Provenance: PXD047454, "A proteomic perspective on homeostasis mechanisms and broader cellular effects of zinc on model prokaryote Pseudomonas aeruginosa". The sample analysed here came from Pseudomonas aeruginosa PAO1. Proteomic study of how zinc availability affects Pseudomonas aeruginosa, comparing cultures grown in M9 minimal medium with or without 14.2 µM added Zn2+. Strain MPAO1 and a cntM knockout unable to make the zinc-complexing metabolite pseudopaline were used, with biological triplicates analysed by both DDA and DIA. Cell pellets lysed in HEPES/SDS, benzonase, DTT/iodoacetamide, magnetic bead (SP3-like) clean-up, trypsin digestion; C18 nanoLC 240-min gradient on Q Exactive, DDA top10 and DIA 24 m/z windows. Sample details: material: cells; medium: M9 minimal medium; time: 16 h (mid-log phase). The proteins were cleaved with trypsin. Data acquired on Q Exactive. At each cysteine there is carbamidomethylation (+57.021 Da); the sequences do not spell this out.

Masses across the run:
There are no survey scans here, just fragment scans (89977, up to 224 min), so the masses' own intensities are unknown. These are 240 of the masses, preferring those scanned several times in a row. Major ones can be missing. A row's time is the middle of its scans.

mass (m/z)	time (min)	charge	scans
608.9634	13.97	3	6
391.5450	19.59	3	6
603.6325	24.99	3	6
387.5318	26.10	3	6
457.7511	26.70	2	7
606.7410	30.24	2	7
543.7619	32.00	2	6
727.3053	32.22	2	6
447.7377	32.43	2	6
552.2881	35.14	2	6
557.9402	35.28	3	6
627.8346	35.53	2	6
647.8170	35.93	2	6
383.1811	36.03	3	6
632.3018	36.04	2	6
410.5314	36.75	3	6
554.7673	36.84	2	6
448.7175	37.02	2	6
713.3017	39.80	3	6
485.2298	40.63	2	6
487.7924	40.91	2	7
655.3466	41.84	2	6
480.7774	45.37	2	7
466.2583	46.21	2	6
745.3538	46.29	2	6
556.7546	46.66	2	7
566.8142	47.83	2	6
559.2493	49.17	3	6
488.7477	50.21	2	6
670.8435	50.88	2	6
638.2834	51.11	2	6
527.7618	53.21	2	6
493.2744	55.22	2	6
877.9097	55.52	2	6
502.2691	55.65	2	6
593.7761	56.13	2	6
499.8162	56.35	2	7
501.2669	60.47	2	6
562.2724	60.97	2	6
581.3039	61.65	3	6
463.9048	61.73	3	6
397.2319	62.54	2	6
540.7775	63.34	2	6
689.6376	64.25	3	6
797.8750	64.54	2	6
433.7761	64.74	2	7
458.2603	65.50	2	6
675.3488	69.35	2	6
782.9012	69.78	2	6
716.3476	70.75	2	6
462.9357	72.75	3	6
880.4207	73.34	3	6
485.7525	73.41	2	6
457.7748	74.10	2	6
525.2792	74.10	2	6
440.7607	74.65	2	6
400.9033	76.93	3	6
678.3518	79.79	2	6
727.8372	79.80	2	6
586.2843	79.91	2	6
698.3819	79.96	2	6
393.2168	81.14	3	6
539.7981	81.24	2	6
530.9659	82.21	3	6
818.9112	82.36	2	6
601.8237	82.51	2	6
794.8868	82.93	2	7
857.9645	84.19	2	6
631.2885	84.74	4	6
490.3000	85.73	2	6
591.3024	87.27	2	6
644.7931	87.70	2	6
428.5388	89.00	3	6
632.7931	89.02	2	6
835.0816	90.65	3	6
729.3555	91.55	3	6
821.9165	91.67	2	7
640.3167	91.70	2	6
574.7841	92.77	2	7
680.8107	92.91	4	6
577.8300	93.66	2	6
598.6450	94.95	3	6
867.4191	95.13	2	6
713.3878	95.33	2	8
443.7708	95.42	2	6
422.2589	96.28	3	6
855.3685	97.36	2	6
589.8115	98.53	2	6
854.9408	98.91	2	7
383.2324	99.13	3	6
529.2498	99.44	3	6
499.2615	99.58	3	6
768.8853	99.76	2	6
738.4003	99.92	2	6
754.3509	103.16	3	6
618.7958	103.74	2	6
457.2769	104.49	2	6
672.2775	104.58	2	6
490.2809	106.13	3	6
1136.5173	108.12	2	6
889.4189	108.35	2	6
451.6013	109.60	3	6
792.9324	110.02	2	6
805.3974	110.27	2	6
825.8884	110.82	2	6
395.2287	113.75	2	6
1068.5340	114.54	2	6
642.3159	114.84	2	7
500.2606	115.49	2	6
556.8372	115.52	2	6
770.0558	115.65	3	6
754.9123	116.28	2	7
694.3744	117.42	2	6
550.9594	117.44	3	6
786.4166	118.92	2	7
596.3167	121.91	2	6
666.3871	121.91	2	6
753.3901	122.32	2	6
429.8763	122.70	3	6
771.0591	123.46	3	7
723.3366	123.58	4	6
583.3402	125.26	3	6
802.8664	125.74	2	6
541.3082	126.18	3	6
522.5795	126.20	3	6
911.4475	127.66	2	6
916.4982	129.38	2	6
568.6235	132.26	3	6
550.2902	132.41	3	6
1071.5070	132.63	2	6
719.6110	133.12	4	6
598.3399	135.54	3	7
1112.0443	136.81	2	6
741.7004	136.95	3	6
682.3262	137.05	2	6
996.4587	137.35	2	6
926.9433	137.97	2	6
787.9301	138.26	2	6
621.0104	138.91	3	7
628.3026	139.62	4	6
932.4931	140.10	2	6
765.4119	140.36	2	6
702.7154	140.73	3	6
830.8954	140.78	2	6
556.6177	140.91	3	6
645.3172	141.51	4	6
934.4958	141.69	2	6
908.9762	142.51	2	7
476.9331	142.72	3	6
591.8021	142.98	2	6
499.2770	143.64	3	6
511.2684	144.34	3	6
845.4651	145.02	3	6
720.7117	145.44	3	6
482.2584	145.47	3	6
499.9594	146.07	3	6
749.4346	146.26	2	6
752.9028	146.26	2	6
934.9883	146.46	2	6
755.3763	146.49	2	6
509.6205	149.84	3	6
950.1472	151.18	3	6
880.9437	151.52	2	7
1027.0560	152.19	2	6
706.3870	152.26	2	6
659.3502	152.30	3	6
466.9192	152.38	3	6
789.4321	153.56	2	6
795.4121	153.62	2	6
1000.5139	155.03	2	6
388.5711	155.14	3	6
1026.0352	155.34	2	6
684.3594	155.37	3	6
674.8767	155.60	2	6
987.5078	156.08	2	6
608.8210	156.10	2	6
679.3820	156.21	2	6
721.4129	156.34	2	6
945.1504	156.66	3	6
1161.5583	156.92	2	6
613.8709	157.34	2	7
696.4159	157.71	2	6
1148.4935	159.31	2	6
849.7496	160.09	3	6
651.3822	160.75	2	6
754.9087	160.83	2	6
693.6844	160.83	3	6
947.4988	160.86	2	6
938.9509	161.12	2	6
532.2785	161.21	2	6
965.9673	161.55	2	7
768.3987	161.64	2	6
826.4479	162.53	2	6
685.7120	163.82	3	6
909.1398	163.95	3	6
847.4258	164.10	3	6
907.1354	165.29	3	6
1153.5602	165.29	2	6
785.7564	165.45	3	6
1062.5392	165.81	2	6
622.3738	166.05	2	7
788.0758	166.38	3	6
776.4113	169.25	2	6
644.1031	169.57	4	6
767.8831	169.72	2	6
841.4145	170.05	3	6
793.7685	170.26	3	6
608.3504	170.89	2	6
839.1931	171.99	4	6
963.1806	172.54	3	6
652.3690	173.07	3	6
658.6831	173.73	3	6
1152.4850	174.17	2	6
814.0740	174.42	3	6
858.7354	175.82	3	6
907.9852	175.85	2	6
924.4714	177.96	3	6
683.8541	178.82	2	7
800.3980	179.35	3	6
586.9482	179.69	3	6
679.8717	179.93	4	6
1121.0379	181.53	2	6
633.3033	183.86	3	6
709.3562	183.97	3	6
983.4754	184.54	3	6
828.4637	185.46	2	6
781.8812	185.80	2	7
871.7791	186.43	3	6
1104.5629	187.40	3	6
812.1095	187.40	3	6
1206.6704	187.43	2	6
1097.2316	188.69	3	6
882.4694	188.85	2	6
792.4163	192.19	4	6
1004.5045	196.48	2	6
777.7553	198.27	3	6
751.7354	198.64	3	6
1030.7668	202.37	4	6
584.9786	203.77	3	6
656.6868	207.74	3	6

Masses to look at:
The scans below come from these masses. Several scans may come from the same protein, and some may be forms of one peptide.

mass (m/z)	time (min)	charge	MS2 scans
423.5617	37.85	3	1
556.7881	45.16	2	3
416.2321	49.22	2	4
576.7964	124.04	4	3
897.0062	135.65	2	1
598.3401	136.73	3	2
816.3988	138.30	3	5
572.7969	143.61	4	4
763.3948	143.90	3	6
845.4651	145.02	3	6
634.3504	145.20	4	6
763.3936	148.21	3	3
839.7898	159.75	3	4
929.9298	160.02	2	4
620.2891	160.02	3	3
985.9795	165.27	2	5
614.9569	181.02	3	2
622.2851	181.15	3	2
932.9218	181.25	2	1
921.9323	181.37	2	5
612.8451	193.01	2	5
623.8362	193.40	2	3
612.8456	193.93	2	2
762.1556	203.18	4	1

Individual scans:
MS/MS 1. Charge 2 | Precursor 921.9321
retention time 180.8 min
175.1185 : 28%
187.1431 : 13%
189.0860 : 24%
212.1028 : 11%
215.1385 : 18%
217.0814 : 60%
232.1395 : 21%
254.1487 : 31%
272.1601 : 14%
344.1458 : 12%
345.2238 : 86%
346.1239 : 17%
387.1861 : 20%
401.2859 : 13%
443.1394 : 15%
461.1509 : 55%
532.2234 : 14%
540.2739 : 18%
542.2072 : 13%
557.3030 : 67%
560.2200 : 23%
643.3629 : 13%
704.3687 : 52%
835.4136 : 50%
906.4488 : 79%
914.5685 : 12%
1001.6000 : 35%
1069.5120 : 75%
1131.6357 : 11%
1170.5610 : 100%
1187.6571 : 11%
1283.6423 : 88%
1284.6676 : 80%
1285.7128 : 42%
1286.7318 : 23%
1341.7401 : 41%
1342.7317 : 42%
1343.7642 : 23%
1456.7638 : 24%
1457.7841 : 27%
Peak identities:
- 175.1185: y1 +R
- 232.1395: y2 +G
- 345.2238: y3 +I
- 557.3030: y5 +PD
- 704.3687: y6 +F
- 835.4136: y7 +M
- 906.4488: y8 +A
- 1069.5120: y9 +Y
- 1170.5610: y10 +T
- 1283.6423: y11 +L
- 217.0814: b2 +SE
- 346.1239: b3 +E
- 461.1509: b4 +D
- 560.2200: b5 +V
- 540.2739: y5-NH3
- 443.1394: b4-H2O
- 542.2072: b5-H2O
- 189.0860: a2
- 532.2234: a5
- 344.1458: int. EDV
Best match: SEEDVLTYAMFPDIGR, probability 0.99
Looks chimeric with: ITGLDGPGESSELALLLR, charge 2, m/z 921.00; its peaks: b2 215.1385, b3 272.1601, y3 401.2859, y8 914.5685, y9 1001.6000, y11 1187.6571, y13 1341.7401, y14 1456.7638

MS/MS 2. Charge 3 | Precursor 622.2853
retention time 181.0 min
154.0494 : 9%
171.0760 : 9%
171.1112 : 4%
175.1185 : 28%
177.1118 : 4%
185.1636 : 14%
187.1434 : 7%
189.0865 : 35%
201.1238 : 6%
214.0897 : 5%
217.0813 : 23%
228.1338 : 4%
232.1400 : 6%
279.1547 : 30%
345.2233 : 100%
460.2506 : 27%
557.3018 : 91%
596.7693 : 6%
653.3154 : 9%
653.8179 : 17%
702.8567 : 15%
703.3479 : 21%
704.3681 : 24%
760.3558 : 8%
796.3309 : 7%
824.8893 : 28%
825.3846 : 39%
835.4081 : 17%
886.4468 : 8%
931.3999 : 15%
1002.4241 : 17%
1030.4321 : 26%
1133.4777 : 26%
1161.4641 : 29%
Peak identities: -
Best match: no confident match

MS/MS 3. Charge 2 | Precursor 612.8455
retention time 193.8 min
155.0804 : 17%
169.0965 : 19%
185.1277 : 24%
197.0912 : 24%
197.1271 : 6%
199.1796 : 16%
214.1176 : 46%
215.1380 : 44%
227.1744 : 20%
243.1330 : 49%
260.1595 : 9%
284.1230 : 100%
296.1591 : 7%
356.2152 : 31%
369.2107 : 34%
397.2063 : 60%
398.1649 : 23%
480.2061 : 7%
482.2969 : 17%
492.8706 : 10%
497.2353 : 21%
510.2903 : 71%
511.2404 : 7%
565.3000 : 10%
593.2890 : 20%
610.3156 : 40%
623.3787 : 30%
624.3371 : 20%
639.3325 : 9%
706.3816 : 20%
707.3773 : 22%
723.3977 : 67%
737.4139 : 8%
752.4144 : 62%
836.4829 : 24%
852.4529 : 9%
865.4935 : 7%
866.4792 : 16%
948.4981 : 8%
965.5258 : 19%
Peak identities:
- 260.1595: y3 +IAG
- 214.1176: b2 +VN
- 497.2353: b5 +PGE
- 610.3156: b6 +I
- 723.3977: b7 +L
- 836.4829: b8 +I
- 965.5258: b9 +E
- 197.0912: b2-NH3
- 480.2061: b5-NH3
- 593.2890: b6-NH3
- 948.4981: b9-NH3
- 284.1230: int. PGE
- 356.2152: int. EIL
- 397.2063: int. PGEI
- 398.1649: int. NPGE
- 510.2903: int. PGEIL
Best match: VNPGEILIEIAG, probability 0.99

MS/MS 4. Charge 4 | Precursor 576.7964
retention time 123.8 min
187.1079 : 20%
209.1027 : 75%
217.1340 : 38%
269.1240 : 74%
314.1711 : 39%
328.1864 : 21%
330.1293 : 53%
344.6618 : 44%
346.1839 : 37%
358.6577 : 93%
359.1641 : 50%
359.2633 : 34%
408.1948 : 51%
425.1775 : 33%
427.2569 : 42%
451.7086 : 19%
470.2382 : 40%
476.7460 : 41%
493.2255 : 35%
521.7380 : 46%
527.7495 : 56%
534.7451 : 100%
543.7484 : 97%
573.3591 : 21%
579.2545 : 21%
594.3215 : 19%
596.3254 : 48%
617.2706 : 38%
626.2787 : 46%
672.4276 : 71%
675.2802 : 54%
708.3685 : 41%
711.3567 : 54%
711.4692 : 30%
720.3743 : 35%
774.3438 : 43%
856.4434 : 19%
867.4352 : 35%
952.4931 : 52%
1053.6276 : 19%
Peak identities:
- 359.2633: y3 +LVK
- 573.3591: y5 +DV
- 672.4276: y6 +V
- 1053.6276: y10
- 209.1027: b2 +HA
- 425.1775: b4 +SE
- 579.2545: b6 +PG
- 358.6577: b7(2+) +H
- 408.1948: b8(2+) +V
- 451.7086: b9(2+) +S
- 626.2787: b12(2+) +TTM[Oxidation]
- 493.2255: b10-H2O(2+)
- 543.7484: b11-H2O(2+)
- 617.2706: b12-H2O(2+)
- 269.1240: int. PGN
- 314.1711: int. VDV
- 328.1864: int. IVD
- 427.2569: int. IVDV
Best match: HASEPGHVSTTM[Oxidation]PGNIVDVLVK, probability 0.90
Looks chimeric with: NDKGEMVPFNAFATGK, charge 3, m/z 575.95; its peaks: y6 594.3215, b6 675.2802, y7 708.3685, b7 774.3438, y9 952.4931

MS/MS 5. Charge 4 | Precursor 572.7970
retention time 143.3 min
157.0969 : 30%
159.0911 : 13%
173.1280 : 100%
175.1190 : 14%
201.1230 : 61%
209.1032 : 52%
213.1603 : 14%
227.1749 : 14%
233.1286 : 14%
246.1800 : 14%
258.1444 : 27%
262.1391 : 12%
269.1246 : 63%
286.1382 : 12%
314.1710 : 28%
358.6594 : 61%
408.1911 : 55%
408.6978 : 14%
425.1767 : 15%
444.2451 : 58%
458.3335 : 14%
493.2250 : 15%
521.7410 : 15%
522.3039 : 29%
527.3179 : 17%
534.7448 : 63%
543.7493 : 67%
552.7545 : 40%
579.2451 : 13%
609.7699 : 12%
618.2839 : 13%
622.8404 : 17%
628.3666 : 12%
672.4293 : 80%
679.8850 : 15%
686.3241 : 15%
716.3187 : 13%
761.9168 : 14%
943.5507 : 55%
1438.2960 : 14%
Relative to scan 4, this peptide measures about 16.00 Da lighter. The peaks in common include that scan's b2, b4, b6, b7(2+), b8(2+) and y6. Shifted by that mass, divided by the ion's charge: scan 4's b12(2+) to 618.2839.
Peak identities:
- 246.1800: y2 +VK
- 458.3335: y4 +VL
- 672.4293: y6 +VD
- 527.3179: y10(2+)
- 209.1032: b2 +HA
- 425.1767: b4 +SE
- 579.2451: b6 +PG
- 716.3187: b7 +H
- 358.6594: b7(2+)
- 408.1911: b8(2+) +V
- 552.7545: b11(2+) +STT
- 618.2839: b12(2+) +M
- 493.2250: b10-H2O(2+)
- 543.7493: b11-H2O(2+)
- 269.1246: int. PGN
- 314.1710: int. VDV
Best match: HASEPGHVSTTMPGNIVDVLVK, probability 0.90

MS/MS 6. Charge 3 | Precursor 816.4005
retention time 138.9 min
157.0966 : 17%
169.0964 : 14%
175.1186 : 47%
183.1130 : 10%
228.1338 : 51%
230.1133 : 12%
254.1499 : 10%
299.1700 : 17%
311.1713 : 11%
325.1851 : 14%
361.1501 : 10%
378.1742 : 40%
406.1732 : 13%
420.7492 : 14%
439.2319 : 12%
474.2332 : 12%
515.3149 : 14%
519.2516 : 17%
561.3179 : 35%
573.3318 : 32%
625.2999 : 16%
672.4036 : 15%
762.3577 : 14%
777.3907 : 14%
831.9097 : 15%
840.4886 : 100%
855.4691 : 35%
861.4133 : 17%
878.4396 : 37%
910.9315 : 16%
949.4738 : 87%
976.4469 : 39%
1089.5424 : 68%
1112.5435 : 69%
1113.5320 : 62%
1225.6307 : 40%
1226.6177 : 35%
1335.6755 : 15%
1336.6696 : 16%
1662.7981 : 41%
Peak identities:
- 175.1186: y1 +R
- 439.2319: y3 +TY
- 625.2999: y5 +GE
- 762.3577: y6 +H
- 861.4133: y7 +V
- 976.4469: y8 +D
- 1089.5424: y9 +I
- 1335.6755: y11 +FV
- 1662.7981: y14 +PTE
- 831.9097: y14(2+)
- 910.9315: y16(2+) +GT
- 157.0966: b2 +GV
- 228.1338: b3 +A
- 299.1700: b4 +A
- 1112.5435: b13
- 1336.6696: y11 M+1
Best match: GVAAAGAEGTPTEFVIDVHGETYR, probability 0.99

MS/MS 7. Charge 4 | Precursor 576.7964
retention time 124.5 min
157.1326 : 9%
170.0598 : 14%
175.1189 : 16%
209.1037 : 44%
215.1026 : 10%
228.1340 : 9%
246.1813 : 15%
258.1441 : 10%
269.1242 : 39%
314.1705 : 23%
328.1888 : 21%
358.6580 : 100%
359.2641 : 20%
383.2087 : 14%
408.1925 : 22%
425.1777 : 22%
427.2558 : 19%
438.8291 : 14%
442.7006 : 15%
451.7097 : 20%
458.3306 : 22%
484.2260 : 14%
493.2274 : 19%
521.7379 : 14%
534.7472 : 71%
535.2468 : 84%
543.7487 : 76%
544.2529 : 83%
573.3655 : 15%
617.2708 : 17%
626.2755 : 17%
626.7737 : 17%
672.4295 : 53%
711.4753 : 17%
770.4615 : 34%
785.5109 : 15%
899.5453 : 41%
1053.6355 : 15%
Same precursor as scan 4. Shared peaks include that scan's b7(2+), b8(2+), b9(2+), b12(2+), y3, y5, y6 and y10.
Peak identities:
- 246.1813: y2 +VK
- 359.2641: y3 +L
- 458.3306: y4 +V
- 573.3655: y5 +D
- 672.4295: y6 +V
- 785.5109: y7 +I
- 899.5453: y8 +N
- 1053.6355: y10 +PG
- 209.1037: b2 +HA
- 425.1777: b4 +SE
- 358.6580: b7(2+) +PGH
- 408.1925: b8(2+) +V
- 451.7097: b9(2+) +S
- 626.2755: b12(2+) +TTM[Oxidation]
- 442.7006: b9-H2O(2+)
- 493.2274: b10-H2O(2+)
- 543.7487: b11-H2O(2+)
- 617.2708: b12-H2O(2+)
- 215.1026: int. VD
- 228.1340: int. NI
- 269.1242: int. PGN
- 314.1705: int. VDV
- 328.1888: int. IVD
- 427.2558: int. IVDV
- 544.2529: b11-H2O(2+) M+1
- 626.7737: b12(2+) M+1
Best match: HASEPGHVSTTM[Oxidation]PGNIVDVLVK, probability 0.99

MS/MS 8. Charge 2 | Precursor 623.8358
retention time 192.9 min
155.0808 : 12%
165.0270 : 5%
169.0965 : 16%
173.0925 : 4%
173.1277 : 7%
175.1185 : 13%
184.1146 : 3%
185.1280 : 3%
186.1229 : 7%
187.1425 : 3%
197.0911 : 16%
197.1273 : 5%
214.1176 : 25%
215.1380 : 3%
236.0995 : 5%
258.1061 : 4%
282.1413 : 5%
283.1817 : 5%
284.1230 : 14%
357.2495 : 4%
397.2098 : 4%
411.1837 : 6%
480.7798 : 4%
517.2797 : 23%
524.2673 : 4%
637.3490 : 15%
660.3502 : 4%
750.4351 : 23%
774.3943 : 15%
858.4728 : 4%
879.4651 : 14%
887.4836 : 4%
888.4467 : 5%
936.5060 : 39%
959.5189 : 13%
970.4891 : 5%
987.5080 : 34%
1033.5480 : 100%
Peak identities:
- 411.1837: y4
- 524.2673: y5 +I
- 637.3490: y6 +L
- 750.4351: y7 +I
- 936.5060: y9 +GE
- 1033.5480: y10 +P
- 214.1176: b2 +VN
- 987.5080: b9
- 197.0911: b2-NH3
- 970.4891: b9-NH3
- 186.1229: a2
- 959.5189: a9
- 155.0808: int. PG
- 185.1280: int. IA
- 284.1230: int. PGE
- 397.2098: int. PGEI
Best match: VNPGEILIEIAG and a sodium ion in place of a proton (+21.982 Da), position not fixed by the fragments, probability 0.90

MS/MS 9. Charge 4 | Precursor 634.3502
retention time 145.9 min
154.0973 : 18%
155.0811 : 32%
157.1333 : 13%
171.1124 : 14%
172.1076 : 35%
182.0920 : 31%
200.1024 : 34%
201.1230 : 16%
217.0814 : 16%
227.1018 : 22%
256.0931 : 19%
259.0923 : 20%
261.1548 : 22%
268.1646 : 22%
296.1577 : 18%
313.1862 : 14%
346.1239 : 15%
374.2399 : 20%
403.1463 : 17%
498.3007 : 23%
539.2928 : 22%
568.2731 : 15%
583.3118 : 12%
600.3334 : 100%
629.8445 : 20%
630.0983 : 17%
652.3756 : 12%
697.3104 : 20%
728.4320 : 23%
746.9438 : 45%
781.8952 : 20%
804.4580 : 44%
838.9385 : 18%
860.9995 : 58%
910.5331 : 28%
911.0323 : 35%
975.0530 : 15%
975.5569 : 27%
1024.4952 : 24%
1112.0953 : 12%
Peak identities:
- 261.1548: y2 +NK
- 374.2399: y3 +L
- 600.3334: y5 +PE
- 728.4320: y6 +K
- 746.9438: y13(2+)
- 498.3007: y13(3+)
- 804.4580: y14(2+) +D
- 860.9995: y15(2+) +I
- 910.5331: y16(2+) +V
- 975.0530: y17(2+) +E
- 200.1024: b2 +QA
- 313.1862: b3 +I
- 583.3118: y5-NH3
- 182.0920: b2-H2O
- 296.1577: b3-NH3
- 568.2731: b6-H2O
- 697.3104: b7-H2O
- 1024.4952: b10-H2O
- 781.8952: b15-H2O(2+)
- 172.1076: a2
- 629.8445: precursor-H2O(4+)
- 630.0983: precursor-NH3(4+)
- 171.1124: int. IG
- 217.0814: int. SE
- 227.1018: int. PE
- 259.0923: int. EE
- 346.1239: int. SEE
- 403.1463: int. GSEE
- 911.0323: y16(2+) M+1
- 975.5569: y17(2+) M+1
Best match: QAIGSEEVIDVRPADLIKPELNK, probability 0.99

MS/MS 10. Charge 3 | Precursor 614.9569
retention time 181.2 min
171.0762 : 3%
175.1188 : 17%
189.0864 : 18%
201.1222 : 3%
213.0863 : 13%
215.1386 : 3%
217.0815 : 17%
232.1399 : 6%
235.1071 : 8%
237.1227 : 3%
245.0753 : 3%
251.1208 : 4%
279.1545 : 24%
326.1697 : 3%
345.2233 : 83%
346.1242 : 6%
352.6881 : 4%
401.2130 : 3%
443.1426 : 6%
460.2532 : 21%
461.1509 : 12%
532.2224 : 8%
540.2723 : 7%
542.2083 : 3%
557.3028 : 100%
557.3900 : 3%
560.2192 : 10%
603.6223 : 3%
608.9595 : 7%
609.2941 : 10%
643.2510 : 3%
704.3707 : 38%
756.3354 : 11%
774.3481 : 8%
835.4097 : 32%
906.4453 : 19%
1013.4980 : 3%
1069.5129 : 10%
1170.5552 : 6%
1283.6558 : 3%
The same neutral mass as scan 1, in a different charge state and at about the same time. Shared peaks include that scan's y3, y5, y6, y7, y8, y9, y10 and y11.
Peak identities:
- 175.1188: y1 +R
- 232.1399: y2 +G
- 345.2233: y3 +I
- 460.2532: y4 +D
- 557.3028: y5 +P
- 279.1545: y5(2+)
- 704.3707: y6 +F
- 352.6881: y6(2+)
- 835.4097: y7 +M
- 906.4453: y8 +A
- 1069.5129: y9 +Y
- 1170.5552: y10 +T
- 1283.6558: y11 +L
- 217.0815: b2 +SE
- 346.1242: b3 +E
- 461.1509: b4 +D
- 560.2192: b5 +V
- 774.3481: b7 +LT
- 540.2723: y5-NH3
- 443.1426: b4-H2O
- 542.2083: b5-H2O
- 756.3354: b7-H2O
- 189.0864: a2
- 532.2224: a5
- 608.9595: precursor-H2O(3+)
- 213.0863: int. PD
- 215.1386: int. LT
- 235.1071: int. YA
- 245.0753: int. ED
- 326.1697: int. PDI
- 609.2941: precursor-H2O(3+) M+1
Best match: SEEDVLTYAMFPDIGR, probability 0.99

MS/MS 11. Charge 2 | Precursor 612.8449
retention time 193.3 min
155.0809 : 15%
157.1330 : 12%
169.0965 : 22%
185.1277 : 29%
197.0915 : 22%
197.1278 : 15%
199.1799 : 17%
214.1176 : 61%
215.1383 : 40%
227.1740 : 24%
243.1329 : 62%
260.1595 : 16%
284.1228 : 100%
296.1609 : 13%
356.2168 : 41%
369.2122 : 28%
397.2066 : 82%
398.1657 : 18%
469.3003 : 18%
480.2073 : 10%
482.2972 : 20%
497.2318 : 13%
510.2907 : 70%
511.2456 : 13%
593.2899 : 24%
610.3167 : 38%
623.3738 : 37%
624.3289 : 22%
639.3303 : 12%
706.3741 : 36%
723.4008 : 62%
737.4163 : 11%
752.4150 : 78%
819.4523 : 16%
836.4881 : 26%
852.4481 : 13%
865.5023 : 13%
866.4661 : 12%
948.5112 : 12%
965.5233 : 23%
Same precursor as scan 3. Shared peaks include scan 3's b2, b5, b6, b7, b8, b9 and y3.
Peak identities:
- 260.1595: y3 +IAG
- 214.1176: b2 +VN
- 497.2318: b5 +PGE
- 610.3167: b6 +I
- 723.4008: b7 +L
- 836.4881: b8 +I
- 965.5233: b9 +E
- 197.0915: b2-NH3
- 480.2073: b5-NH3
- 593.2899: b6-NH3
- 706.3741: b7-NH3
- 819.4523: b8-NH3
- 284.1228: int. PGE
- 356.2168: int. EIL
- 397.2066: int. PGEI
- 398.1657: int. NPGE
- 469.3003: int. EILI
- 510.2907: int. PGEIL
- 623.3738: int. PGEILI
Best match: VNPGEILIEIAG, probability 0.99

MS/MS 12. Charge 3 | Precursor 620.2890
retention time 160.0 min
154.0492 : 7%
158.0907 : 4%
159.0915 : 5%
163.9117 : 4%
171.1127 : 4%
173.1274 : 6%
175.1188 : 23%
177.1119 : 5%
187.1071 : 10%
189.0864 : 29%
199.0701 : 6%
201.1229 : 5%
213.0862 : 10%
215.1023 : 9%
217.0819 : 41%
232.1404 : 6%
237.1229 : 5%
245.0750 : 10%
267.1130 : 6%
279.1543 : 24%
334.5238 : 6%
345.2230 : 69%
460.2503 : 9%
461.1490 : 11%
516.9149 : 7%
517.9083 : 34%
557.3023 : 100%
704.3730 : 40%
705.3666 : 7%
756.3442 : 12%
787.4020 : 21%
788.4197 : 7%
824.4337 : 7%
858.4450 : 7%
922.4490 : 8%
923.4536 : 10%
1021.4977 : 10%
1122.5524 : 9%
Against scan 1, this peptide measures about 16.00 Da heavier. The peaks in common include scan 1's b2, b4, y1, y2, y3, y5 and y6. Moved by the same mass: scan 1's y8 to 922.4490.
Peak identities:
- 175.1188: y1 +R
- 232.1404: y2 +G
- 345.2230: y3 +I
- 460.2503: y4 +D
- 557.3023: y5 +P
- 279.1543: y5(2+)
- 704.3730: y6 +F
- 922.4490: y8 +AM[Oxidation]
- 217.0819: b2 +SE
- 461.1490: b4 +ED
- 158.0907: y1-NH3
- 858.4450: y8-CH4SO
- 1122.5524: y10-CH4SO
- 199.0701: b2-H2O
- 756.3442: b7-H2O
- 189.0864: a2
- 171.1127: int. IG
- 187.1071: int. DV-CO
- 213.0862: int. PD
- 215.1023: int. DV
- 245.0750: int. ED
- 923.4536: y8 M+1
Best match: SEEDVLTYAM[Oxidation]FPDIGR, probability 0.99

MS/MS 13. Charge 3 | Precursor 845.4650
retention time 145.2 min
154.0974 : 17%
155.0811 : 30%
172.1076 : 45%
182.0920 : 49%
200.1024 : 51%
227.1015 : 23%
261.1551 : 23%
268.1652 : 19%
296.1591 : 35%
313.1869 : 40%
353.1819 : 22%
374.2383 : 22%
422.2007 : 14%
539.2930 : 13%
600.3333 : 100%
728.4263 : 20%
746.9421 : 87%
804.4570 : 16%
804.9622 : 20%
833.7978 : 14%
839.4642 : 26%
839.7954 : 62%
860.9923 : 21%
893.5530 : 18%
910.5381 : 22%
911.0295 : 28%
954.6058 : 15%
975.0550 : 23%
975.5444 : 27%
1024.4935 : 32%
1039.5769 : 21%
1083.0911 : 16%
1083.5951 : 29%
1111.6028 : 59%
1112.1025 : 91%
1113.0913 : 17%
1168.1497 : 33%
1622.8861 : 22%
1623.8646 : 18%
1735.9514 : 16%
Same neutral mass as scan 9, at another charge. Recurring here: that scan's y3, y5, y6, y13(2+), y14(2+), y15(2+), y16(2+) and y17(2+).
Peak identities:
- 261.1551: y2 +NK
- 374.2383: y3 +L
- 600.3333: y5 +PE
- 728.4263: y6 +K
- 746.9421: y13(2+)
- 804.4570: y14(2+) +D
- 860.9923: y15(2+) +I
- 910.5381: y16(2+) +V
- 975.0550: y17(2+) +E
- 1039.5769: y18(2+) +E
- 1083.0911: y19(2+) +S
- 1111.6028: y20(2+) +G
- 1168.1497: y21(2+) +I
- 200.1024: b2 +QA
- 313.1869: b3 +I
- 182.0920: b2-H2O
- 296.1591: b3-NH3
- 353.1819: b4-NH3
- 1024.4935: b10-H2O
- 172.1076: a2
- 839.4642: precursor-H2O(3+)
- 839.7954: precursor-NH3(3+)
- 227.1015: int. PE
- 804.9622: y14(2+) M+1
- 1083.5951: y19(2+) M+1
- 1112.1025: y20(2+) M+1
Best match: QAIGSEEVIDVRPADLIKPELNK, probability 0.99

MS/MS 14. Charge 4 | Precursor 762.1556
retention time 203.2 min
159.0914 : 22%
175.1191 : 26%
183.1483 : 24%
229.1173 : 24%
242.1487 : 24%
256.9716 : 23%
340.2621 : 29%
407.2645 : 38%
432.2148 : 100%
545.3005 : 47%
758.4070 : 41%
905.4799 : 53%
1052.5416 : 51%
Peak identities:
- 175.1191: y1 +R
- 432.2148: y4 +AGE
- 545.3005: y5 +L
- 758.4070: y7 +NV
- 905.4799: y8 +F
- 1052.5416: y9 +F
- 229.1173: int. DL
- 242.1487: int. QI
- 407.2645: int. PPLV
Best match: ADLGFPPLVTPTSQIVGTQAFFNVLAGER, probability 0.60

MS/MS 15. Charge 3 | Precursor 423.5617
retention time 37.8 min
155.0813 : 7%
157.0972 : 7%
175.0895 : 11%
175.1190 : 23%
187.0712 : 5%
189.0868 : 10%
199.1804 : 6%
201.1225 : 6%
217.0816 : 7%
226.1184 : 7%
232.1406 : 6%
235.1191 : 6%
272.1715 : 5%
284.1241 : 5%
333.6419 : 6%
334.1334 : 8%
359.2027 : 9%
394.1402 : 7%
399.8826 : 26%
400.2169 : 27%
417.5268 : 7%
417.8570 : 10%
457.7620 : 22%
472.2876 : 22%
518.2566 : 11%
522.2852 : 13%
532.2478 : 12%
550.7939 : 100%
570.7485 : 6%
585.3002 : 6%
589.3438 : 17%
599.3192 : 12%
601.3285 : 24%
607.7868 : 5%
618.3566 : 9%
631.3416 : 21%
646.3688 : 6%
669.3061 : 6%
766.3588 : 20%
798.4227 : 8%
Peak identities:
- 175.1190: y1 +R
- 457.7620: y7(2+)
- 522.2852: y8(2+) +E
- 550.7939: y9(2+) +G
- 599.3192: y10(2+) +P
- 399.8826: y10(3+)
- 226.1184: b3 +APG
- 798.4227: y6-NH3
- 284.1241: int. PGE
- 400.2169: y10(3+) M+1
Best match: APGEVNEQLRR, probability 0.99

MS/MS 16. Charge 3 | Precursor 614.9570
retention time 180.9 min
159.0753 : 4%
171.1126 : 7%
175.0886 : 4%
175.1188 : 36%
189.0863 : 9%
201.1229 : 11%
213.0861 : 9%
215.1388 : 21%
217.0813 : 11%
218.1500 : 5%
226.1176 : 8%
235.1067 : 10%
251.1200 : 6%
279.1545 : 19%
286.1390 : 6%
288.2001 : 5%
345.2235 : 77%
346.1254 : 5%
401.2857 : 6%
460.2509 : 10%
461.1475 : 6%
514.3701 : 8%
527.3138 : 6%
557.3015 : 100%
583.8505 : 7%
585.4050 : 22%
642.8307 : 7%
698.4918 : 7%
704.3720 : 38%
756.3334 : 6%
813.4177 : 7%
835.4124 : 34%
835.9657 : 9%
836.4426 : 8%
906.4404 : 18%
Same precursor as scan 10 and at about the same time. Shared peaks include scan 10's y1, y3, y4, y5, y5(2+), y6, y7 and y8.
Peak identities:
- 175.1188: y1 +R
- 345.2235: y3 +IG
- 460.2509: y4 +D
- 557.3015: y5 +P
- 279.1545: y5(2+)
- 704.3720: y6 +F
- 835.4124: y7 +M
- 906.4404: y8 +A
- 217.0813: b2 +SE
- 346.1254: b3 +E
- 461.1475: b4 +D
- 756.3334: b7-H2O
- 189.0863: a2
- 171.1126: int. IG
- 213.0861: int. PD
- 235.1067: int. YA
- 286.1390: int. DIG
Best match: SEEDVLTYAMFPDIGR, probability 0.99
Looks chimeric with: ITGLDGPGESSELALLLR, charge 3, m/z 614.34; its peaks: b2 215.1388, y2 288.2001, y3 401.2857, y4 514.3701, y5 585.4050, y6 698.4918

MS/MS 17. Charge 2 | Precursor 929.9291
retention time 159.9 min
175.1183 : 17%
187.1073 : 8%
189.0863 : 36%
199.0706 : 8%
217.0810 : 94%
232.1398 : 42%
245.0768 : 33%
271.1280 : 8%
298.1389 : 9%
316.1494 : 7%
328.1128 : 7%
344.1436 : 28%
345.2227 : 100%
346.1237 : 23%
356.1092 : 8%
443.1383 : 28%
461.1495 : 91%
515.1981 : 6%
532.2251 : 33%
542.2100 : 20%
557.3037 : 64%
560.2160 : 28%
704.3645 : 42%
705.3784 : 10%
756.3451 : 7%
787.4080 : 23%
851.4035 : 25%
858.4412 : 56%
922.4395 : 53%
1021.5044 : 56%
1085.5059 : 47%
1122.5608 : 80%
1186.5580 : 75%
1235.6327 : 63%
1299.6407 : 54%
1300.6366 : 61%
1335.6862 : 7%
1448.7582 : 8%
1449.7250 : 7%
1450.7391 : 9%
Same neutral mass as scan 12, in a different charge state and at about the same time. Shared peaks include scan 12's b2, b4, y1, y2, y3, y5, y6 and y8.
Peak identities:
- 175.1183: y1 +R
- 232.1398: y2 +G
- 345.2227: y3 +I
- 557.3037: y5 +PD
- 704.3645: y6 +F
- 851.4035: y7 +M[Oxidation]
- 922.4395: y8 +A
- 1085.5059: y9 +Y
- 1186.5580: y10 +T
- 1299.6407: y11 +L
- 217.0810: b2 +SE
- 346.1237: b3 +E
- 461.1495: b4 +D
- 560.2160: b5 +V
- 787.4080: y7-CH4SO
- 858.4412: y8-CH4SO
- 1021.5044: y9-CH4SO
- 1122.5608: y10-CH4SO
- 1235.6327: y11-CH4SO
- 1449.7250: y13-CH4SO
- 199.0706: b2-H2O
- 328.1128: b3-H2O
- 443.1383: b4-H2O
- 542.2100: b5-H2O
- 756.3451: b7-H2O
- 189.0863: a2
- 532.2251: a5
- 245.0768: int. ED
- 344.1436: int. EDV
- 1300.6366: y11 M+1
- 1450.7391: y13-CH4SO M+1
Best match: SEEDVLTYAM[Oxidation]FPDIGR, probability 0.99

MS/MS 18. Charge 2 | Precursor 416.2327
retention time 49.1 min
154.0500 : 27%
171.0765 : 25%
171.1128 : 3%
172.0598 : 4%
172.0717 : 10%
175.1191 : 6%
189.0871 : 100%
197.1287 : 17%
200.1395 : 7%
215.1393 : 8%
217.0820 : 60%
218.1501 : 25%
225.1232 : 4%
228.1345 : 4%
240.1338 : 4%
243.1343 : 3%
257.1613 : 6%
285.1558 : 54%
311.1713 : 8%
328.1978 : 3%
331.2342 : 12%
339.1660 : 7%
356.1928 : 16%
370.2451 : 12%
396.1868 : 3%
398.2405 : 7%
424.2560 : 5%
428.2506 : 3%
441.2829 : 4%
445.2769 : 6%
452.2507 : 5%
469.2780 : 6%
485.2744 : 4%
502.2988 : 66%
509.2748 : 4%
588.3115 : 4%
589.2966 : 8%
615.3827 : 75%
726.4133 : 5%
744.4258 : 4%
Peak identities:
- 218.1501: y2 +AK
- 331.2342: y3 +L
- 445.2769: y4 +N
- 502.2988: y5 +G
- 615.3827: y6 +I
- 744.4258: y7 +E
- 217.0820: b2 +SE
- 200.1395: y2-H2O
- 428.2506: y4-NH3
- 485.2744: y5-NH3
- 726.4133: y7-H2O
- 189.0871: a2
- 171.1128: int. IG
- 172.0717: int. GN
- 215.1393: int. EI-CO
- 225.1232: int. EI-H2O
- 228.1345: int. NL
- 243.1343: int. EI
- 285.1558: int. IGN
- 356.1928: int. GNLA
- 398.2405: int. IGNL
Best match: SEIGNLAK, probability 0.99

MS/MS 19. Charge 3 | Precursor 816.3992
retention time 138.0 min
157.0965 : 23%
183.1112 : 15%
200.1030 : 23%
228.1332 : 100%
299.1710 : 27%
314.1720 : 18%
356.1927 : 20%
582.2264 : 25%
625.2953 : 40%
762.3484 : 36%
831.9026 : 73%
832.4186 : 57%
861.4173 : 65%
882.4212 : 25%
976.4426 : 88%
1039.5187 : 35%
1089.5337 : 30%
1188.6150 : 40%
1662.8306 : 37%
Same precursor as scan 6. Recurring here: scan 6's b4, y5, y6, y7, y8, y9, y14 and y14(2+).
Peak identities:
- 625.2953: y5
- 762.3484: y6 +H
- 861.4173: y7 +V
- 976.4426: y8 +D
- 1089.5337: y9 +I
- 1188.6150: y10 +V
- 1662.8306: y14
- 831.9026: y14(2+)
- 157.0965: b2 +GV
- 228.1332: b3 +A
- 299.1710: b4 +A
- 882.4212: b11
- 200.1030: int. AAG
Best match: GVAAAGAEGTPTEFVIDVHGETYR, probability 0.90

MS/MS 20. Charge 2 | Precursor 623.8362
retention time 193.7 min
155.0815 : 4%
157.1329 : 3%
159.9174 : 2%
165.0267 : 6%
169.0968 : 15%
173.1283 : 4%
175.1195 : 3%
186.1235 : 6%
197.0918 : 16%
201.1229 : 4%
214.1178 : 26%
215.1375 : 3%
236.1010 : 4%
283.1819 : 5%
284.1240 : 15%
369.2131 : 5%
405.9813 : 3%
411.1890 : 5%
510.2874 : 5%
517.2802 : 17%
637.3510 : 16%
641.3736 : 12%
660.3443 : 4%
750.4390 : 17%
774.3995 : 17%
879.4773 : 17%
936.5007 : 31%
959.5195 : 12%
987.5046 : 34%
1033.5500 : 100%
Same precursor as scan 8. Shared peaks include scan 8's b2, b9, y4, y6, y7, y9 and y10.
Peak identities:
- 411.1890: y4
- 637.3510: y6 +LI
- 750.4390: y7 +I
- 879.4773: y8 +E
- 936.5007: y9 +G
- 1033.5500: y10 +P
- 214.1178: b2 +VN
- 987.5046: b9
- 197.0918: b2-NH3
- 186.1235: a2
- 959.5195: a9
- 155.0815: int. PG
- 284.1240: int. PGE
- 510.2874: int. PGEIL
Best match: VNPGEILIEIAG, carrying a sodium ion in place of a proton (+21.982 Da) at an undetermined site, probability 0.90

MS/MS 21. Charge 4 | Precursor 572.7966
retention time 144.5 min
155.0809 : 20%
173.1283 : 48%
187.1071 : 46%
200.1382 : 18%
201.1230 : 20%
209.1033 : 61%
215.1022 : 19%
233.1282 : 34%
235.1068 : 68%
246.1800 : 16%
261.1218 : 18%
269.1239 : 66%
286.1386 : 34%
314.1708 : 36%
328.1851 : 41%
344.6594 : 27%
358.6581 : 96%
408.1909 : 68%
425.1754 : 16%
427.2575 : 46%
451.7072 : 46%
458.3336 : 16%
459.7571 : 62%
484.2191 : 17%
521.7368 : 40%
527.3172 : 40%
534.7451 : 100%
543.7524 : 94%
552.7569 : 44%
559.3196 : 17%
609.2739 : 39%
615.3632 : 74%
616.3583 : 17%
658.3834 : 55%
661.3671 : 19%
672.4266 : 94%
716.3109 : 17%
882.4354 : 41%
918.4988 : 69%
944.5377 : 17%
Same precursor as scan 5. Recurring here: scan 5's b7, b7(2+), b8(2+), b11(2+), y2, y4, y6 and y10(2+).
Peak identities:
- 246.1800: y2 +VK
- 458.3336: y4 +VL
- 672.4266: y6 +VD
- 527.3172: y10(2+)
- 209.1033: b2 +HA
- 425.1754: b4 +SE
- 716.3109: b7 +PGH
- 358.6581: b7(2+)
- 408.1909: b8(2+) +V
- 451.7072: b9(2+) +S
- 552.7569: b11(2+) +TT
- 543.7524: b11-H2O(2+)
- 609.2739: b12-H2O(2+)
- 269.1239: int. PGN
- 314.1708: int. VDV
- 328.1851: int. IVD
Best match: HASEPGHVSTTMPGNIVDVLVK, probability 0.90

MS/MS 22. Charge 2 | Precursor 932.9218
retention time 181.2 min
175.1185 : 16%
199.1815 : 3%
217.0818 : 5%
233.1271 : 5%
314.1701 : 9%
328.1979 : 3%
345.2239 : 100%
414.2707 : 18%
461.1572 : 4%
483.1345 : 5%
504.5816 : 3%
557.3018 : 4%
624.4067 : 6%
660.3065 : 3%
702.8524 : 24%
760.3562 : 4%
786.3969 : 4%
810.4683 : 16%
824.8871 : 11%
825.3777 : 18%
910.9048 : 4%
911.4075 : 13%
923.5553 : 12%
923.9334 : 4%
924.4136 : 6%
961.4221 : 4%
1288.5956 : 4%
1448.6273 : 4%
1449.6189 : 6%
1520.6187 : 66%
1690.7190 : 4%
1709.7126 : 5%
Peak identities: -
Best match: none found

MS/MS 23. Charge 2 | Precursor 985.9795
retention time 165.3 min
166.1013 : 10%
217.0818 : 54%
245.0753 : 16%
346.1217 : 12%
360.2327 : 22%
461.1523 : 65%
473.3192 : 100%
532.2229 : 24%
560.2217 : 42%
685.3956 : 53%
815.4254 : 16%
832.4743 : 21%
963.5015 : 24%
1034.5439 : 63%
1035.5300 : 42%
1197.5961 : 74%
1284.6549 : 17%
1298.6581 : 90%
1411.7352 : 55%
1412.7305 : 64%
Relative to scan 1, this peptide measures about 128.09 Da heavier. Shared peaks include scan 1's b2, b3, b4 and b5. Shifted by that mass: scan 1's y2 to 360.2327 (y3 here), y3 to 473.3192 (y4 here), y5 to 685.3956 (y6 here), y6 to 832.4743 (y7 here), y7 to 963.5015 (y8 here).
Peak identities:
- 360.2327: y3 +GRK
- 473.3192: y4 +I
- 685.3956: y6 +PD
- 832.4743: y7 +F
- 963.5015: y8 +M
- 1034.5439: y9 +A
- 1197.5961: y10 +Y
- 1298.6581: y11 +T
- 1411.7352: y12 +L
- 217.0818: b2 +SE
- 346.1217: b3 +E
- 461.1523: b4 +D
- 560.2217: b5 +V
- 815.4254: y7-NH3
- 532.2229: a5
- 245.0753: int. ED
- 1412.7305: y12 M+1
Best match: SEEDVLTYAMFPDIGRK, probability 0.99

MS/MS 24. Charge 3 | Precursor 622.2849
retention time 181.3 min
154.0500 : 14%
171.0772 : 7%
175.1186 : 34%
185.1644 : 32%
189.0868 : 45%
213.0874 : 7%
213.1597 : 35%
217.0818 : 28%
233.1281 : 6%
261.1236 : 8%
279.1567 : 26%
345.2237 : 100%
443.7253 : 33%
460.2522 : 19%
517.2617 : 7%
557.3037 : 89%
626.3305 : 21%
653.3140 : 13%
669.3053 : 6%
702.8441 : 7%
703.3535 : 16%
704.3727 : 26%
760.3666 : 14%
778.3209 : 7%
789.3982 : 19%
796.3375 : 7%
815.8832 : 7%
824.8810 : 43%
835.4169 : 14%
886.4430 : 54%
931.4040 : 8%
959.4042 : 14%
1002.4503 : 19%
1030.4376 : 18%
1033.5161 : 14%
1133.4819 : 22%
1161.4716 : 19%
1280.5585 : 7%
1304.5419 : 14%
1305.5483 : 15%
Peak identities: -
Best match: unknown

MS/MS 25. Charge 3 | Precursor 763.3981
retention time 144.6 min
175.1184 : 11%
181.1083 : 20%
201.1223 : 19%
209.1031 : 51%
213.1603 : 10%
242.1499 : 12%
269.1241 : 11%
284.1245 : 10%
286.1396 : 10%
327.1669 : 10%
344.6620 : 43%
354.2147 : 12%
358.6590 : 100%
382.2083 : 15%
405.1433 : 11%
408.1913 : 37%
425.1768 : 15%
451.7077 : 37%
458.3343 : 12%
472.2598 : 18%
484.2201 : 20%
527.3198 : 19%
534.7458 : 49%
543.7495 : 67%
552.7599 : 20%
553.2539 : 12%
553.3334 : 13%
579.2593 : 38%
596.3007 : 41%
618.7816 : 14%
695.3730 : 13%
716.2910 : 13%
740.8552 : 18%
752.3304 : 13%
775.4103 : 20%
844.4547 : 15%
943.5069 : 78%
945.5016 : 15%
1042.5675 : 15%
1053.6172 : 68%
Same neutral mass as scan 5, at another charge. Shared peaks include scan 5's b2, b4, b6, b7(2+), b8(2+), b11(2+), y4 and y10(2+).
Peak identities:
- 458.3343: y4
- 1053.6172: y10
- 527.3198: y10(2+)
- 209.1031: b2 +HA
- 425.1768: b4 +SE
- 579.2593: b6 +PG
- 358.6590: b7(2+) +H
- 408.1913: b8(2+) +V
- 451.7077: b9(2+) +S
- 552.7599: b11(2+) +TT
- 752.3304: b15(2+)
- 543.7495: b11-H2O(2+)
- 181.1083: a2
- 213.1603: int. IV
- 269.1241: int. PGN
- 284.1245: int. EPG
- 382.2083: int. PGNI
- 596.3007: int. PGNIVD
Best match: HASEPGHVSTTMPGNIVDVLVK, probability 0.90

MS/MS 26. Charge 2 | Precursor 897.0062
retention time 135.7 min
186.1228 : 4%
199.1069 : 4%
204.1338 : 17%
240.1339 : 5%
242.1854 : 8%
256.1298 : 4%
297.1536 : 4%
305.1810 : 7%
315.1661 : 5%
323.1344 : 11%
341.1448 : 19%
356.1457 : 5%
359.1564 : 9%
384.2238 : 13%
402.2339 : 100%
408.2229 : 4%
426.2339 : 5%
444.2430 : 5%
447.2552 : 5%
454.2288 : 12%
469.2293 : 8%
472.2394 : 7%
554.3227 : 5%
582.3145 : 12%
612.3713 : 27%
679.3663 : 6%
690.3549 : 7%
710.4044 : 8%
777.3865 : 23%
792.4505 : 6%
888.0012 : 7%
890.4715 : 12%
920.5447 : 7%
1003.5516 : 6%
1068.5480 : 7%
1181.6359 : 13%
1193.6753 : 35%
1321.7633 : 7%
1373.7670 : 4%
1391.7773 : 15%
Peak identities:
- 204.1338: y2 +GK
- 305.1810: y3 +T
- 402.2339: y4 +P
- 612.3713: y6 +PI
- 1193.6753: y11
- 1321.7633: y12 +K
- 359.1564: b4
- 472.2394: b5 +L
- 1068.5480: b10
- 1181.6359: b11 +L
- 1391.7773: b13 +PI
- 186.1228: y2-H2O
- 384.2238: y4-H2O
- 341.1448: b4-H2O
- 454.2288: b5-H2O
- 469.2293: b9-H2O(2+)
- 1373.7670: b13-H2O
- 444.2430: a5
- 888.0012: precursor-H2O(2+)
- 199.1069: int. PT
- 242.1854: int. LK
- 256.1298: int. PTG
- 356.1457: int. PEE
- 582.3145: int. PEELL
- 679.3663: int. PEELLP
Best match: EAGTLKPEELLPIPTGK, probability 0.99

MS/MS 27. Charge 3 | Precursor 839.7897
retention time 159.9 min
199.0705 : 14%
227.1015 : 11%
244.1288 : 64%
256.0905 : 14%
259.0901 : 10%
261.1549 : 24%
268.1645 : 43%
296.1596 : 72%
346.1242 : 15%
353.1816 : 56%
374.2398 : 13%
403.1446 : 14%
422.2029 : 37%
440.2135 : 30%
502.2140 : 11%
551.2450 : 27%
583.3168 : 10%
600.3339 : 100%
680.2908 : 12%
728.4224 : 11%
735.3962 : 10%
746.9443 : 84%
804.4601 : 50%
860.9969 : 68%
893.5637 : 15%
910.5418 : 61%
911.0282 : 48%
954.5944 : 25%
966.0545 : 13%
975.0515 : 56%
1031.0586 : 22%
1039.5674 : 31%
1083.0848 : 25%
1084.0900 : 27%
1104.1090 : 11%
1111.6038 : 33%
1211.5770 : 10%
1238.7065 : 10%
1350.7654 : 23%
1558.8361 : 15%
Compared with scan 9, this peptide measures about 17.02 Da lighter. Recurring here: that scan's y3, y5, y6, y13(2+), y14(2+), y15(2+), y16(2+) and y17(2+). Moved by the same mass: scan 9's b3 to 296.1596.
Peak identities:
- 261.1549: y2 +NK
- 374.2398: y3 +L
- 600.3339: y5 +PE
- 728.4224: y6 +K
- 954.5944: y8 +LI
- 746.9443: y13(2+)
- 804.4601: y14(2+) +D
- 860.9969: y15(2+) +I
- 910.5418: y16(2+) +V
- 975.0515: y17(2+) +E
- 1039.5674: y18(2+) +E
- 1083.0848: y19(2+) +S
- 1111.6038: y20(2+) +G
- 296.1596: b3 +[Gln->pyro-Glu]-QAI
- 353.1816: b4 +G
- 440.2135: b5 +S
- 244.1288: y2-NH3
- 966.0545: y17-H2O(2+)
- 1031.0586: y18-NH3(2+)
- 422.2029: b5-H2O
- 551.2450: b6-H2O
- 680.2908: b7-H2O
- 268.1645: a3
- 227.1015: int. PE
- 259.0901: int. EE
- 346.1242: int. SEE
- 403.1446: int. GSEE
Best match: [Gln->pyro-Glu]-QAIGSEEVIDVRPADLIKPELNK, probability 0.99

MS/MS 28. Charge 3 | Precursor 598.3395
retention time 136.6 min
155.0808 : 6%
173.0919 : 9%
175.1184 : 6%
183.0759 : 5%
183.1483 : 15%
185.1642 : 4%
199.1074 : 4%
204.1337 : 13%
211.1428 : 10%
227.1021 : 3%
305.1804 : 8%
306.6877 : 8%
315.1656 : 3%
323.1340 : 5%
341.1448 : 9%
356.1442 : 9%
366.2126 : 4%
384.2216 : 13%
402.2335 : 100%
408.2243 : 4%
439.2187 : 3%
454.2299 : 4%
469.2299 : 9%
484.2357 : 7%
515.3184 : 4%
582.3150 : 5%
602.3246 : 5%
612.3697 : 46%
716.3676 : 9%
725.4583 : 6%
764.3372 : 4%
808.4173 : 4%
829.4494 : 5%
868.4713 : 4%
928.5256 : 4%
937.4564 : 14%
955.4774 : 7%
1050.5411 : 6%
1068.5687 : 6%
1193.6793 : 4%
Same neutral mass as scan 26, at another charge. Shared peaks include that scan's b10, y2, y3, y4, y6 and y11.
Peak identities:
- 204.1337: y2 +GK
- 305.1804: y3 +T
- 402.2335: y4 +P
- 515.3184: y5 +I
- 612.3697: y6 +P
- 306.6877: y6(2+)
- 725.4583: y7 +L
- 1193.6793: y11
- 955.4774: b9
- 1068.5687: b10 +L
- 384.2216: y4-H2O
- 183.0759: b2-H2O
- 341.1448: b4-H2O
- 454.2299: b5-H2O
- 582.3150: b6-H2O
- 808.4173: b8-H2O
- 937.4564: b9-H2O
- 469.2299: b9-H2O(2+)
- 1050.5411: b10-H2O
- 173.0919: a2
- 183.1483: int. LP-CO
- 199.1074: int. PT
- 211.1428: int. LP
- 227.1021: int. PE
- 356.1442: int. PEE
- 484.2357: int. KPEE
Best match: EAGTLKPEELLPIPTGK, probability 0.99

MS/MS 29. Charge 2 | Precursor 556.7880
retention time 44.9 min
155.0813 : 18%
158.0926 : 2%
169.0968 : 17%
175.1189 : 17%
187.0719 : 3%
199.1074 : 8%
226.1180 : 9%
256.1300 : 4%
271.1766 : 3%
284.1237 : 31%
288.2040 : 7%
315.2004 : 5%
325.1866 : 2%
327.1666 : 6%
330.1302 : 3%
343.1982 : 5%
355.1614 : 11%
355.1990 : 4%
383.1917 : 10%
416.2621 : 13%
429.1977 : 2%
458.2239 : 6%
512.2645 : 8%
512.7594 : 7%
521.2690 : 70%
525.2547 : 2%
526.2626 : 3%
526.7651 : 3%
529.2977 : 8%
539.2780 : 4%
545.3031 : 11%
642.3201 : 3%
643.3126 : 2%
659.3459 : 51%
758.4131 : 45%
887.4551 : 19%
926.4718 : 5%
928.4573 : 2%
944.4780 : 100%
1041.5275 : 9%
Against scan 15, the neutral mass is about 156.10 Da lighter. Shared peaks include that scan's b3 and y1. Moved by the same mass, divided by the ion's charge: that scan's y10(2+) to 521.2690 (y9(2+) here).
Peak identities:
- 175.1189: y1 +R
- 288.2040: y2 +L
- 416.2621: y3 +Q
- 545.3031: y4 +E
- 659.3459: y5 +N
- 758.4131: y6 +V
- 887.4551: y7 +E
- 944.4780: y8 +G
- 1041.5275: y9 +P
- 521.2690: y9(2+)
- 169.0968: b2 +AP
- 226.1180: b3 +G
- 355.1614: b4 +E
- 158.0926: y1-NH3
- 271.1766: y2-NH3
- 642.3201: y5-NH3
- 926.4718: y8-H2O
- 512.2645: y9-H2O(2+)
- 512.7594: y9-NH3(2+)
- 327.1666: a4
- 155.0813: int. PG
- 187.0719: int. GE
- 284.1237: int. PGE
- 383.1917: int. PGEV
Best match: APGEVNEQLR, probability 0.99

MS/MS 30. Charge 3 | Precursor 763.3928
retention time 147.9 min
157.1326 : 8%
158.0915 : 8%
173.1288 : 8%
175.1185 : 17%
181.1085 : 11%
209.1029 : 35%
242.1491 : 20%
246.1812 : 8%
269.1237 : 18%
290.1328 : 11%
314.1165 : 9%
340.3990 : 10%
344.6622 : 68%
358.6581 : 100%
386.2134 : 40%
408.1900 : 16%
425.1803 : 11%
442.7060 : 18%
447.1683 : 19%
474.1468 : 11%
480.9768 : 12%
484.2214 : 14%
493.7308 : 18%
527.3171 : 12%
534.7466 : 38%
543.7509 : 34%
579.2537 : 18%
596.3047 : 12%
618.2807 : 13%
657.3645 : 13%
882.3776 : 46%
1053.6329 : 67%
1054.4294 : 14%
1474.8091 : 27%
Same neutral mass as scan 21, in a different charge state, but 3 min later. Recurring here: scan 21's b2, b4, b7(2+), b8(2+), y2 and y10(2+).
Peak identities:
- 246.1812: y2 +VK
- 1053.6329: y10
- 527.3171: y10(2+)
- 209.1029: b2 +HA
- 425.1803: b4 +SE
- 579.2537: b6 +PG
- 290.1328: b6(2+)
- 358.6581: b7(2+) +H
- 408.1900: b8(2+) +V
- 618.2807: b12(2+)
- 442.7060: b9-H2O(2+)
- 543.7509: b11-H2O(2+)
- 181.1085: a2
- 269.1237: int. PGN
- 596.3047: int. PGNIVD
Best match: HASEPGHVSTTMPGNIVDVLVK, probability 0.90

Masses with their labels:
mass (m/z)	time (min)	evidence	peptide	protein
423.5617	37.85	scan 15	APGEVNEQLRR	Probable transcarboxylase subunit (Q9HTD1)
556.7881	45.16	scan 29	APGEVNEQLR	Probable transcarboxylase subunit (Q9HTD1)
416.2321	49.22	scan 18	SEIGNLAK	Probable transcarboxylase subunit (Q9HTD1)
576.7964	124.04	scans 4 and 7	HASEPGHVSTTM[Oxidation]PGNIVDVLVK	Probable transcarboxylase subunit (Q9HTD1)
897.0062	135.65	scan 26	EAGTLKPEELLPIPTGK	Probable transcarboxylase subunit (Q9HTD1)
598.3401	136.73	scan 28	EAGTLKPEELLPIPTGK	Probable transcarboxylase subunit (Q9HTD1)
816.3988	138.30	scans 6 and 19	GVAAAGAEGTPTEFVIDVHGETYR	Probable transcarboxylase subunit (Q9HTD1)
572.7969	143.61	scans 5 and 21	HASEPGHVSTTMPGNIVDVLVK	Probable transcarboxylase subunit (Q9HTD1)
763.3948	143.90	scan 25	HASEPGHVSTTMPGNIVDVLVK	Probable transcarboxylase subunit (Q9HTD1)
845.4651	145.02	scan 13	QAIGSEEVIDVRPADLIKPELNK	Probable transcarboxylase subunit (Q9HTD1)
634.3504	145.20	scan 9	QAIGSEEVIDVRPADLIKPELNK	Probable transcarboxylase subunit (Q9HTD1)
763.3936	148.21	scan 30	HASEPGHVSTTMPGNIVDVLVK	Probable transcarboxylase subunit (Q9HTD1)
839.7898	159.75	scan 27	[Gln->pyro-Glu]-QAIGSEEVIDVRPADLIKPELNK	Probable transcarboxylase subunit (Q9HTD1)
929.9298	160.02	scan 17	SEEDVLTYAM[Oxidation]FPDIGR	Probable transcarboxylase subunit (Q9HTD1)
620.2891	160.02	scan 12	SEEDVLTYAM[Oxidation]FPDIGR	Probable transcarboxylase subunit (Q9HTD1)
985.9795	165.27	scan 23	SEEDVLTYAMFPDIGRK	Probable transcarboxylase subunit (Q9HTD1)
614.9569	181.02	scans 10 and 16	SEEDVLTYAMFPDIGR	Probable transcarboxylase subunit (Q9HTD1)
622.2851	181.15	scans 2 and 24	not assigned	-
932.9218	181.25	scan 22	not assigned	-
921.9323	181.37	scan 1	SEEDVLTYAMFPDIGR	Probable transcarboxylase subunit (Q9HTD1)
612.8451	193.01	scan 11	VNPGEILIEIAG	Probable transcarboxylase subunit (Q9HTD1)
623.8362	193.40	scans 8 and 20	VNPGEILIEIAG + a sodium ion in place of a proton (+21.982 Da) (site open)	Probable transcarboxylase subunit (Q9HTD1)
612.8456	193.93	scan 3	VNPGEILIEIAG	Probable transcarboxylase subunit (Q9HTD1)
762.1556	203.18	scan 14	ADLGFPPLVTPTSQIVGTQAFFNVLAGER (uncertain)	Probable transcarboxylase subunit (Q9HTD1), if the peptide is right

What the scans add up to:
- Scans 1, 3, 4, 5, 6, 7, 8, 9, 10, 11, 12, 13, 15, 16, 17, 18, 19, 20, 21, 23, 25, 26, 27, 28, 29 and 30: 10 peptides of Probable transcarboxylase subunit (PA5435, Q9HTD1). These scans cover residues 382-415, 418-442, 448-488, 533-554 and 596-607 of its 607 residues. Scan 14 may belong here too.